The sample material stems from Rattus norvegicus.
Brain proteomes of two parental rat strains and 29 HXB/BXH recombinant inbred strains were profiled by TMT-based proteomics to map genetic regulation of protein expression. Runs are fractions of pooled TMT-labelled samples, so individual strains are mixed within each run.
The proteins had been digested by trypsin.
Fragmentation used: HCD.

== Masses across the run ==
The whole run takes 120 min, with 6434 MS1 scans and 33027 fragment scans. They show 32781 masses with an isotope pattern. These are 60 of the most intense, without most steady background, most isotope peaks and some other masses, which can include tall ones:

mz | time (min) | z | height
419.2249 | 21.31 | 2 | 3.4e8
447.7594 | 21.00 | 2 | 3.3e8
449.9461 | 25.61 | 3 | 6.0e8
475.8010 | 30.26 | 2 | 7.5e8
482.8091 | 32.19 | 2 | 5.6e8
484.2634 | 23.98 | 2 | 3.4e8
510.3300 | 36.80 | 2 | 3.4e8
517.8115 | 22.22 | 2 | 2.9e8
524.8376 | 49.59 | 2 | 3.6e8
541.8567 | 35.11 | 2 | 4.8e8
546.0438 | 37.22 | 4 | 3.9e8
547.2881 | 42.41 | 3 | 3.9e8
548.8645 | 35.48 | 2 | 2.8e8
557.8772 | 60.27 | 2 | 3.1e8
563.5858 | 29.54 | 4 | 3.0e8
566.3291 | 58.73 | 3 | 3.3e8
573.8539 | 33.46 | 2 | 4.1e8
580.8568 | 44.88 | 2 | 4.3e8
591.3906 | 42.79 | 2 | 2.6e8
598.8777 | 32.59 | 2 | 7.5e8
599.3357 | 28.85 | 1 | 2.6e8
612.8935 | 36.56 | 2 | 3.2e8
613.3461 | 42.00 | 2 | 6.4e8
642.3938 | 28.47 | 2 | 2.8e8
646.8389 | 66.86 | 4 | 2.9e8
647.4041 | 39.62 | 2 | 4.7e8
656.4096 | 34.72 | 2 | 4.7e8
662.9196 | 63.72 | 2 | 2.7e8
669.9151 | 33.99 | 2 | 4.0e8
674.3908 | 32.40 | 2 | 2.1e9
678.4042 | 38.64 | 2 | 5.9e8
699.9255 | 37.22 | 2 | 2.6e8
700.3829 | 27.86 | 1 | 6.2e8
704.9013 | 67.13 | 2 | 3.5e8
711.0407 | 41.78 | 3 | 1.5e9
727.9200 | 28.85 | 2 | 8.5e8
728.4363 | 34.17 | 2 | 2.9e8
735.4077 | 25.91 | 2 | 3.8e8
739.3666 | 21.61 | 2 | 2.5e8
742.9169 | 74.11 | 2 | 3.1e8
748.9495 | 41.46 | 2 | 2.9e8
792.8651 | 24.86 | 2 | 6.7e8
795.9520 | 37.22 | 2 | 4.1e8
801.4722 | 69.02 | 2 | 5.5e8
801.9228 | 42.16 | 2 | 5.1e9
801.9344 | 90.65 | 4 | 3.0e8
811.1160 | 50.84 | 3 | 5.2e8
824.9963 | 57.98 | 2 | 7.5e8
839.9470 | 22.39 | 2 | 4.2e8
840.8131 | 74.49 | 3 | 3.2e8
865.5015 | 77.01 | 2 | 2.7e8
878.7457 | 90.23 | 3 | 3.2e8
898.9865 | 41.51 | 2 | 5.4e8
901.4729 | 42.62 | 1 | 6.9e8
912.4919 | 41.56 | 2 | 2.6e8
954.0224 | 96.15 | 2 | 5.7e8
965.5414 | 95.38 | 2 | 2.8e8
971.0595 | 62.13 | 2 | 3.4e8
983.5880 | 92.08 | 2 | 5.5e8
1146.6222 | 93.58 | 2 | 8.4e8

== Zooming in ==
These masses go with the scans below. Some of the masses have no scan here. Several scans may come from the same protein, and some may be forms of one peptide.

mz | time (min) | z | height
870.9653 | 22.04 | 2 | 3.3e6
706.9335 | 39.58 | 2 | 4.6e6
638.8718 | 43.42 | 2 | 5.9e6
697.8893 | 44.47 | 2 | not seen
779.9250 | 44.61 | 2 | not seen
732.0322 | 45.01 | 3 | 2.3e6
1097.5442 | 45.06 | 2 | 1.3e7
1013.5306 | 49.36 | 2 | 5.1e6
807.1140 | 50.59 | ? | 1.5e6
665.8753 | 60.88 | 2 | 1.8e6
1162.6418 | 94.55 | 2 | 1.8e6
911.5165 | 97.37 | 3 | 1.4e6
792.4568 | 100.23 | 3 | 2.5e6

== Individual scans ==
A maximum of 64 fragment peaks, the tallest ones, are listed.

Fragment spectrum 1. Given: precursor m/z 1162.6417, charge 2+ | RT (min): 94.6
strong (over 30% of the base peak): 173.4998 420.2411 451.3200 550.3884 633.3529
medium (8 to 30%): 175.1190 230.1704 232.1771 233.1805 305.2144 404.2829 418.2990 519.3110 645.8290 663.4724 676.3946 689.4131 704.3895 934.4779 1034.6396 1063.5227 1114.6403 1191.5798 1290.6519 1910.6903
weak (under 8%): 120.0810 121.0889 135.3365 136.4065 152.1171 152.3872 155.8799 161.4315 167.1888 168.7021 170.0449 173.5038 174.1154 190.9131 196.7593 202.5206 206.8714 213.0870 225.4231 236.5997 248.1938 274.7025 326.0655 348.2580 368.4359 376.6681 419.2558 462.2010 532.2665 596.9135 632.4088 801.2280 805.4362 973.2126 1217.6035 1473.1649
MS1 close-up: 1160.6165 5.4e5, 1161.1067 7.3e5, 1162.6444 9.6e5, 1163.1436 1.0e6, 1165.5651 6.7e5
Peptide matches:
1) (tmtpro)-DVNATEEQVLEEIVK(tmtpro) (near certain, 99%)
Protein: Acyl-CoA synthetase short-chain family member 3, mitochondrial (Acss3, A0A0G2K047)
Ions assigned: 305.2144 tag ion, 420.2411 b1, 451.3200 y1, 519.3110 b2, 550.3884 y2, 633.3529 b3, 663.4724 y3, 676.3946 a4, 704.3895 b4, 805.4362 b5, 934.4779 b6, 1034.6396 y6, 1063.5227 b7, 1191.5798 b8, 1290.6519 b9

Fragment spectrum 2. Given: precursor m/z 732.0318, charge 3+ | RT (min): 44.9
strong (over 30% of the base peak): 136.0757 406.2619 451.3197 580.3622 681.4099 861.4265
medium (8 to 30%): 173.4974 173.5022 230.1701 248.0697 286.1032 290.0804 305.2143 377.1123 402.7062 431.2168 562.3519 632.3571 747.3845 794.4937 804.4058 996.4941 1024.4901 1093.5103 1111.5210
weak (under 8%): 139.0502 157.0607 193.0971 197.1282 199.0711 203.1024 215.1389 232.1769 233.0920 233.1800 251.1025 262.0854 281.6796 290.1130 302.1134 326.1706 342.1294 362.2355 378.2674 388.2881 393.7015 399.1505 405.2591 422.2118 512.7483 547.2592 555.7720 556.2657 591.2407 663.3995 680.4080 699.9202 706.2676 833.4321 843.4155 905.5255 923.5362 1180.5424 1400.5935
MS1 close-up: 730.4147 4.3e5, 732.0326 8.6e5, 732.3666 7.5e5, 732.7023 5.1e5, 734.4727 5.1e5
Peptide matches:
1) (tmtpro)-TPEDGGYSC(cam)EITEK(tmtpro) (near certain, 99%)
Protein: Microtubule-associated protein 1B (Map1b, P15205)
Ions assigned: 136.0757 immonium Y, 197.1282 internal-IT-H2O, 215.1389 internal-IT, 233.0920 internal-YS-H2O, 248.0697 internal-SC(cam), 251.1025 internal-YS, 262.0854 internal-C(cam)E-CO, 281.6796 y2-H2O²⁺, 290.0804 internal-C(cam)E, 305.2143 tag ion, 342.1294 internal-PED, 377.1123 internal-SC(cam)E, 378.2674 a1, 399.1505 internal-PEDG, 406.2619 b1, 451.3197 y1, 562.3519 y2-H2O, 580.3622 y2, 632.3571 b3, 663.3995 y3-H2O, 681.4099 y3, 747.3845 b4, 794.4937 y4, 804.4058 b5, 833.4321 a6, 843.4155 b6-H2O, 861.4265 b6, 905.5255 y5-H2O, 923.5362 y5, 996.4941 a7, 1024.4901 b7, 1093.5103 b8-H2O, 1111.5210 b8, 1400.5935 b10

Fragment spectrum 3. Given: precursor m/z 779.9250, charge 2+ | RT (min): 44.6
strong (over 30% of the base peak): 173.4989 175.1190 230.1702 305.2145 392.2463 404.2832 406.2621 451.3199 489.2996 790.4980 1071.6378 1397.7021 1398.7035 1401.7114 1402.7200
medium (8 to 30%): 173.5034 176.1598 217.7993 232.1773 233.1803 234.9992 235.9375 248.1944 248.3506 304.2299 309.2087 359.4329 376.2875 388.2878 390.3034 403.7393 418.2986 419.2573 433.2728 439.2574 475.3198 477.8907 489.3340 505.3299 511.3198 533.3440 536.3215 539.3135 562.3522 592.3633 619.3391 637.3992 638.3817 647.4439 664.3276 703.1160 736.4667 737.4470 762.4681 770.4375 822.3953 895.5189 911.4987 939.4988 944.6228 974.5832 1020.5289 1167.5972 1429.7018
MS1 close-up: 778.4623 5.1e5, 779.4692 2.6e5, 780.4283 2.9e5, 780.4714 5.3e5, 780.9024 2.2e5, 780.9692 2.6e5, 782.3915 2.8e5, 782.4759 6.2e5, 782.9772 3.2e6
Peptide matches:
1) (tmtpro)-SFVVSAASTTER (near certain, 98%)
Protein: Pleckstrin homology domain-containing family F member 1 (Plekhf1, Q68FU1)
Ions assigned: 175.1190 y1, 305.2145 tag ion, 392.2463 b1, 511.3198 a2, 539.3135 b2, 638.3817 b3, 664.3276 y6, 737.4470 b4, 822.3953 y8, 895.5189 b6, 1020.5289 y10, 1167.5972 y11

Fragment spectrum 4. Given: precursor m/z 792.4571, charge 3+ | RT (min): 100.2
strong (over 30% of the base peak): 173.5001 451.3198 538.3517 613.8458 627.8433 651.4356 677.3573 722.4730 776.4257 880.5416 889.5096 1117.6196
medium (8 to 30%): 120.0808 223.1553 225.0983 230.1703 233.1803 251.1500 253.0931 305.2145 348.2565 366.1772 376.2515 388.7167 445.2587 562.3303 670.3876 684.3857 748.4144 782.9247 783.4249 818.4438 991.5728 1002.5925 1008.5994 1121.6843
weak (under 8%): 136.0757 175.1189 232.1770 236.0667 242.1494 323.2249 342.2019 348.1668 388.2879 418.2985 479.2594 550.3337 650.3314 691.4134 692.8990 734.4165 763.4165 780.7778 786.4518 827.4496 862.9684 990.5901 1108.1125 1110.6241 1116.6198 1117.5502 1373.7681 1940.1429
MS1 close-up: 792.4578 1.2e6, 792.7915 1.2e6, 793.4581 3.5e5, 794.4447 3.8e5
Peptide matches:
1) (tmtpro)-AWDVLLDHIQSAALSK(tmtpro) (near certain, 99%)
Protein: Protein MON2 homolog (Mon2, D3ZCG3)
Ions assigned: 223.1553 internal-HI-CO, 225.0983 internal-DH-CO, 242.1494 internal-IQ, 251.1500 internal-HI, 253.0931 internal-DH, 305.2145 tag ion, 342.2019 internal-LLD, 348.2565 a1, 366.1772 internal-LDH, 376.2515 b1, 451.3198 y1, 479.2594 internal-LLDH, 538.3517 y2, 562.3303 b2, 627.8433 b8²⁺, 651.4356 y3, 677.3573 b3, 684.3857 b9²⁺, 722.4730 y4, 748.4144 b10²⁺, 776.4257 b4, 782.9247 b11-H2O²⁺, 783.4249 b11-NH3²⁺, 786.4518 precursor-H2O³⁺, 818.4438 b12-H2O²⁺, 827.4496 b12²⁺, 862.9684 b13²⁺, 880.5416 y6, 889.5096 b5, 990.5901 y7-H2O, 991.5728 y7-NH3, 1002.5925 b6, 1008.5994 y7, 1117.6196 b7, 1121.6843 y8, 1373.7681 y10

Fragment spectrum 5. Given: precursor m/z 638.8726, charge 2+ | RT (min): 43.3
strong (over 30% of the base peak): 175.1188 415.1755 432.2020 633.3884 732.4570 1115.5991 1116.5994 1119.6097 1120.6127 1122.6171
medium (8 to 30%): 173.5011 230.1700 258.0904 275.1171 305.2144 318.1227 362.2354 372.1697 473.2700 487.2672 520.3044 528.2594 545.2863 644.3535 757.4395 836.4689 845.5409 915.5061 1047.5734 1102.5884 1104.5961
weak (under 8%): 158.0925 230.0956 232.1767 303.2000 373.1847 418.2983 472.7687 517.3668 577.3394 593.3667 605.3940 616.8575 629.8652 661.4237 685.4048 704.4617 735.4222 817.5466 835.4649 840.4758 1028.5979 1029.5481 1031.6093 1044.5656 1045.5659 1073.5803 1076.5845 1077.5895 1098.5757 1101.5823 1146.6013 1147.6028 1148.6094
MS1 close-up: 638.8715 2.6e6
Peptide matches:
1) (tmtpro)-GGTIVLPC(cam)R (near certain, 99%)
Protein: Hyaluronan and proteoglycan link protein 4 (Hapln4, A0ABK0LGA2)
Ions assigned: 158.0925 y1-NH3, 175.1188 y1, 305.2144 tag ion, 318.1227 y2-NH3, 362.2354 b1, 415.1755 y3-NH3, 432.2020 y3, 520.3044 b3, 528.2594 y4-NH3, 545.2863 y4, 605.3940 a4, 629.8652 precursor-H2O²⁺, 633.3884 b4, 644.3535 y5, 704.4617 a5, 732.4570 b5, 757.4395 y6, 817.5466 a6, 840.4758 y7-H2O, 845.5409 b6, 915.5061 y8

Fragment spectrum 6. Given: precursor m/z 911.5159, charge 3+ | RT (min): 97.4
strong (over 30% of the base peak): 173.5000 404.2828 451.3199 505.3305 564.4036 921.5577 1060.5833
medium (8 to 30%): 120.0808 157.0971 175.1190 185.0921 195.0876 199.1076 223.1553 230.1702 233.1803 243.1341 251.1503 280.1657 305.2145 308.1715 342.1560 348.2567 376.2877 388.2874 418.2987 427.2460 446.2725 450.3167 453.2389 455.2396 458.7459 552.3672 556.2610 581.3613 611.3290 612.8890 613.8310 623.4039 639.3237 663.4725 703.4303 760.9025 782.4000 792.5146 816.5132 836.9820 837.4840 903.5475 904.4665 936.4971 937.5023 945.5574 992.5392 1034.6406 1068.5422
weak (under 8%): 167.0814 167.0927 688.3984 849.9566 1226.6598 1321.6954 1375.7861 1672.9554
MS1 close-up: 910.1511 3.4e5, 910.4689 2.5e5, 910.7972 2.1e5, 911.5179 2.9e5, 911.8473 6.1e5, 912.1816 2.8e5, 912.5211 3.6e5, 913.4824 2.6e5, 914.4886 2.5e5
Peptide matches:
1) (tmtpro)-VTPTIEDPSIFGHIEEVLK(tmtpro) (near certain, 99%)
Protein: Acyl-CoA synthetase short-chain family member 3, mitochondrial (Acss3, A0A0G2K047)
Ions assigned: 120.0808 immonium F, 157.0971 internal-PS-CO, 167.0814 internal-PS-H2O, 167.0927 internal-GH-CO, 185.0921 internal-PS, 195.0876 internal-GH, 199.1076 internal-TP, 223.1553 internal-HI-CO, 243.1341 internal-IE, 251.1503 internal-HI, 305.2145 tag ion, 308.1715 internal-GHI, 342.1560 internal-FGH, 376.2877 a1, 404.2828 b1, 451.3199 y1, 455.2396 internal-IFGH, 505.3305 b2, 556.2610 internal-PTIED, 564.4036 y2, 639.3237 internal-PSIFGH, 663.4725 y3, 688.3984 y9²⁺, 703.4303 b4, 792.5146 y4, 816.5132 b5, 836.9820 y12²⁺, 837.4840 y12²⁺ isotope, 849.9566 b13²⁺, 903.5475 y5-H2O, 921.5577 y5, 945.5574 b6, 1034.6406 y6, 1060.5833 b7, 1226.6598 b9-H2O, 1375.7861 y9, 1672.9554 y12

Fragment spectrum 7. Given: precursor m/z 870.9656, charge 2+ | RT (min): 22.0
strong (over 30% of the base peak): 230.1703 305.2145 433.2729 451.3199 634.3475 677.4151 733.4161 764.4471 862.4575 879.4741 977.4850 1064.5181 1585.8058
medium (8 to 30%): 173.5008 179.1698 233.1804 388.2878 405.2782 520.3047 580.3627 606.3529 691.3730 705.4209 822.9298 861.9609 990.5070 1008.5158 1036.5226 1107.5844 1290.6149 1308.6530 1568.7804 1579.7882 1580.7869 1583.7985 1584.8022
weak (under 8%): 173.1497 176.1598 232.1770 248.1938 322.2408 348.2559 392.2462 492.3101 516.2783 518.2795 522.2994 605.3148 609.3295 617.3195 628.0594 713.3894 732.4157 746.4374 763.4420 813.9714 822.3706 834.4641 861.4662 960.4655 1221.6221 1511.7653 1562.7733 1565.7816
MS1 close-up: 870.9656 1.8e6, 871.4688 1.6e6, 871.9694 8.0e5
Peptide matches:
1) (tmtpro)-QSNVEDSPEK(tmtpro) (near certain, 99%)
Protein: SH3 and multiple ankyrin repeat domains protein 2 (Shank2, Q9QX74)
Ions assigned: 305.2145 tag ion, 405.2782 a1, 433.2729 b1, 451.3199 y1, 492.3101 a2, 520.3047 b2, 580.3627 y2, 606.3529 a3, 617.3195 b3-NH3, 634.3475 b3, 677.4151 y3, 705.4209 a4, 733.4161 b4, 746.4374 y4-H2O, 764.4471 y4, 834.4641 a5, 861.4662 y5-H2O, 861.9609 precursor-H2O²⁺, 862.4575 b5, 879.4741 y5, 960.4655 b6-NH3, 977.4850 b6, 990.5070 y6-H2O, 1008.5158 y6, 1036.5226 a7, 1064.5181 b7, 1107.5844 y7, 1221.6221 y8, 1290.6149 b9, 1308.6530 y9

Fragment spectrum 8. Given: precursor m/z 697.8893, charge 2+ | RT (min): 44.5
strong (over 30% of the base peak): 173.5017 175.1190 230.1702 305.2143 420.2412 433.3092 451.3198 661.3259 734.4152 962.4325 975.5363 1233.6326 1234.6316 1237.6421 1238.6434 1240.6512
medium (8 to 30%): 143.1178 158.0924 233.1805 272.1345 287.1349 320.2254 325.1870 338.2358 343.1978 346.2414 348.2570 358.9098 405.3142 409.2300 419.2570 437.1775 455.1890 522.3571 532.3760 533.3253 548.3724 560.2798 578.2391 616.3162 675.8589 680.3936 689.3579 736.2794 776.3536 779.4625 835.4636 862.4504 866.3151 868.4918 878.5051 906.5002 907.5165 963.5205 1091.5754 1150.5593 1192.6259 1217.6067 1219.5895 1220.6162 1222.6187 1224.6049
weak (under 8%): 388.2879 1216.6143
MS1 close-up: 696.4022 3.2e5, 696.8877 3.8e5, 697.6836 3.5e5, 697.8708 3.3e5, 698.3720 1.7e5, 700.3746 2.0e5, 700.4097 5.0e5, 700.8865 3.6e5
Peptide matches:
1) (tmtpro)-DIFVQAQNR (near certain, 99%)
Protein: Protein FAM234B (Fam234b, D3ZWJ9)
Ions assigned: 158.0924 y1-NH3, 175.1190 y1, 272.1345 y2-NH3, 305.2143 tag ion, 420.2412 b1, 533.3253 b2, 616.3162 y5, 680.3936 b3, 779.4625 b4, 862.4504 y7, 907.5165 b5, 975.5363 y8

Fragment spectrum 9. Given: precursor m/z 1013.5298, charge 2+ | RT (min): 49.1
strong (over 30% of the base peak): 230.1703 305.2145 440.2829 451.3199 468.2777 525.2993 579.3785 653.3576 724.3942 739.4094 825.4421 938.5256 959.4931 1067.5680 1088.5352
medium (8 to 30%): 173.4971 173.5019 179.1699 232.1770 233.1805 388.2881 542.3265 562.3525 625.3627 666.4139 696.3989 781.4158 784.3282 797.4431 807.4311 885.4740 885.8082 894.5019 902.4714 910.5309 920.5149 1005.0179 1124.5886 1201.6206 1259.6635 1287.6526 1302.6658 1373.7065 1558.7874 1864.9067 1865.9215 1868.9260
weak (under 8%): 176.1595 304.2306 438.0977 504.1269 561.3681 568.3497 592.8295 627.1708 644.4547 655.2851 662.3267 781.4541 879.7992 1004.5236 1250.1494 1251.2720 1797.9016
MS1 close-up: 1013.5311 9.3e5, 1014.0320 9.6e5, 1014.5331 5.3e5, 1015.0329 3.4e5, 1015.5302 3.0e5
Peptide matches:
1) (tmtpro)-YGQATIEGYC(cam)QK(tmtpro) (near certain, 99%)
Protein: Phosphoacetylglucosamine mutase (Pgm3, A6I1U8)
Ions assigned: 305.2145 tag ion, 440.2829 a1, 451.3199 y1, 468.2777 b1, 525.2993 b2, 561.3681 y2-H2O, 562.3525 y2-NH3, 579.3785 y2, 625.3627 a3, 653.3576 b3, 696.3989 a4, 724.3942 b4, 739.4094 y3, 797.4431 a5, 807.4311 b5-H2O, 825.4421 b5, 902.4714 y4, 910.5309 a6, 920.5149 b6-H2O, 938.5256 b6, 959.4931 y5, 1004.5236 precursor-H2O²⁺, 1005.0179 precursor-NH3²⁺, 1067.5680 b7, 1088.5352 y6, 1124.5886 b8, 1201.6206 y7, 1259.6635 a9, 1287.6526 b9, 1302.6658 y8, 1373.7065 y9, 1558.7874 y11

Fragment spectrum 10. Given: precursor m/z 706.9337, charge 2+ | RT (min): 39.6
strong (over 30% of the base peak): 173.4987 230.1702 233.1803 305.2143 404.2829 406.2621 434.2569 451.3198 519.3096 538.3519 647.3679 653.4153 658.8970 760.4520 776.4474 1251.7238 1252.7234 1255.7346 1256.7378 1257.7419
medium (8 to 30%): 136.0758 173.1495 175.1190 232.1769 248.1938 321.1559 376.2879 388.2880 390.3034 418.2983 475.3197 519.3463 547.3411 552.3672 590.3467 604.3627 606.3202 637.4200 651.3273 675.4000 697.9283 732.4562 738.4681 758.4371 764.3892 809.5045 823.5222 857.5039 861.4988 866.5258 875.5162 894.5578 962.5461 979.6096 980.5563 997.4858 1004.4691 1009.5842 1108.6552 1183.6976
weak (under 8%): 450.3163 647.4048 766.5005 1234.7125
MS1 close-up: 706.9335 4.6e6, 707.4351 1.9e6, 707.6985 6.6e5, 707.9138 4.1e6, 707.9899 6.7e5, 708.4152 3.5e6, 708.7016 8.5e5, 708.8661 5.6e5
Peptide matches:
1) (tmtpro)-ELGATVSK(tmtpro) (near certain, 99%)
Protein: Junctophilin (Jph1, A6JF93)
Ions assigned: 305.2143 tag ion, 406.2621 a1, 434.2569 b1, 451.3198 y1, 519.3463 a2, 538.3519 y2, 547.3411 b2, 604.3627 b3, 637.4200 y3, 647.4048 a4, 675.4000 b4, 697.9283 precursor-H2O²⁺, 738.4681 y4, 758.4371 b5-H2O, 776.4474 b5, 809.5045 y5, 857.5039 b6-H2O, 866.5258 y6, 875.5162 b6, 962.5461 b7, 979.6096 y7

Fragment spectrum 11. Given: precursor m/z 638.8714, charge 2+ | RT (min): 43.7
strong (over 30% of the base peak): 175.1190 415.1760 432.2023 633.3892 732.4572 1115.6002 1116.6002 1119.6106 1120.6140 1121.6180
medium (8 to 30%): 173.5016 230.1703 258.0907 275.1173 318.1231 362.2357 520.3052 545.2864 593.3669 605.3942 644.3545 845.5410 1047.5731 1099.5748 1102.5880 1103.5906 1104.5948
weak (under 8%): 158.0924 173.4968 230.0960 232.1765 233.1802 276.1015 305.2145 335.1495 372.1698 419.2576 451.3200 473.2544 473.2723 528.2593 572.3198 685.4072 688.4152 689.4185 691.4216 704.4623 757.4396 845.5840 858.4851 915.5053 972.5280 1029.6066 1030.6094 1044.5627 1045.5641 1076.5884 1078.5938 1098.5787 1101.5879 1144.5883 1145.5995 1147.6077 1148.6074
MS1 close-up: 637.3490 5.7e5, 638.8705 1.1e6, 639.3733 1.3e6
The same precursor as scan 5 and at about the same time. Shared peaks include scan 5's b5, b6, y1, y3, y4, y5, y6 and y8.
Peptide matches:
1) (tmtpro)-GGTIVLPC(cam)R (near certain, 99%)
Protein: Hyaluronan and proteoglycan link protein 4 (Hapln4, A0ABK0LGA2)
Ions assigned: 158.0924 y1-NH3, 175.1190 y1, 305.2145 tag ion, 318.1231 y2-NH3, 335.1495 y2, 362.2357 b1, 415.1760 y3-NH3, 419.2576 b2, 432.2023 y3, 520.3052 b3, 528.2593 y4-NH3, 545.2864 y4, 605.3942 a4, 633.3892 b4, 644.3545 y5, 704.4623 a5, 732.4572 b5, 757.4396 y6, 845.5410 b6, 858.4851 y7, 915.5053 y8

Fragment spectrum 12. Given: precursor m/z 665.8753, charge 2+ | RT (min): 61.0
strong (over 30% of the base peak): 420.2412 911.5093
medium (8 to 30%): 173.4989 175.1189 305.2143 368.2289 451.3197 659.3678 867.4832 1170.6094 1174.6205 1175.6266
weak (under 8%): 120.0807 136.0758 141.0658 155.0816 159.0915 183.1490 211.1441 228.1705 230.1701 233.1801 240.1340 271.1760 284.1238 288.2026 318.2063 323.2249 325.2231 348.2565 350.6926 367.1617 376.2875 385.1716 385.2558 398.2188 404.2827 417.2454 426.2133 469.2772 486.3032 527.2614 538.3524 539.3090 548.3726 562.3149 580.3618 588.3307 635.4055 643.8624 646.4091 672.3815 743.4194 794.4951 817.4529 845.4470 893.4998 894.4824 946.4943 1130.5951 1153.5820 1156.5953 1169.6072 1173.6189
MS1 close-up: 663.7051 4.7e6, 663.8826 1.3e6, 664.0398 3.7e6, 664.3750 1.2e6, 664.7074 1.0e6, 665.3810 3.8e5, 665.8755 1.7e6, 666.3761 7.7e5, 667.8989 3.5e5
Peptide matches:
1) (tmtpro)-DPAAWTPLR (near certain, 99%)
Protein: Hyaluronan and proteoglycan link protein 4 (Hapln4, A0ABK0LGA2)
Ions assigned: 159.0915 immonium W, 175.1189 y1, 183.1490 internal-PL-CO, 211.1441 internal-PL, 240.1340 internal-PAA, 271.1760 y2-NH3, 288.2026 y2, 305.2143 tag ion, 368.2289 y3-NH3, 385.2558 y3, 420.2412 b1, 426.2133 internal-PAAW, 469.2772 y4-NH3, 486.3032 y4, 527.2614 internal-PAAWT, 588.3307 b3, 659.3678 b4, 672.3815 y5, 743.4194 y6, 817.4529 a5, 845.4470 b5, 893.4998 y8-H2O, 894.4824 y8-NH3, 911.5093 y8, 946.4943 b6

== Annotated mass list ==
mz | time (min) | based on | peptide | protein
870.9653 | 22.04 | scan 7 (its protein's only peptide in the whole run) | (tmtpro)-QSNVEDSPEK(tmtpro) | Shank2 (rests on one peptide)
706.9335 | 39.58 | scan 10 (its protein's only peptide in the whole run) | (tmtpro)-ELGATVSK(tmtpro) | Jph1 (rests on one peptide)
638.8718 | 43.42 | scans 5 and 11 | (tmtpro)-GGTIVLPC(cam)R | Hapln4
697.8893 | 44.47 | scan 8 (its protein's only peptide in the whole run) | (tmtpro)-DIFVQAQNR | Fam234b (rests on one peptide)
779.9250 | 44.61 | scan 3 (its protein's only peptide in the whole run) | (tmtpro)-SFVVSAASTTER | Plekhf1 (rests on one peptide)
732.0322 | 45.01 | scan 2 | (tmtpro)-TPEDGGYSC(cam)EITEK(tmtpro) | Map1b
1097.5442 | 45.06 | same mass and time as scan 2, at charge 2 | (tmtpro)-TPEDGGYSC(cam)EITEK(tmtpro) | Map1b
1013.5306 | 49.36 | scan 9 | (tmtpro)-YGQATIEGYC(cam)QK(tmtpro) | Pgm3
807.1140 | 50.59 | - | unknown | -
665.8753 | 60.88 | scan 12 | (tmtpro)-DPAAWTPLR | Hapln4
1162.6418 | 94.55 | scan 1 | (tmtpro)-DVNATEEQVLEEIVK(tmtpro) | Acss3
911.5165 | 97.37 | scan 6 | (tmtpro)-VTPTIEDPSIFGHIEEVLK(tmtpro) | Acss3
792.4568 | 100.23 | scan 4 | (tmtpro)-AWDVLLDHIQSAALSK(tmtpro) | Mon2

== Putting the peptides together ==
- Scans 1 and 6: 2 peptides of Acyl-CoA synthetase short-chain family member 3, mitochondrial (Acss3, A0A0G2K047). These scans cover residues 603-617 and 662-680 of its 683 residues.
- Scans 5, 11 and 12: 2 peptides of Hyaluronan and proteoglycan link protein 4 (Hapln4, A0ABK0LGA2). These scans cover residues 171-179 and 500-508 of its 509 residues.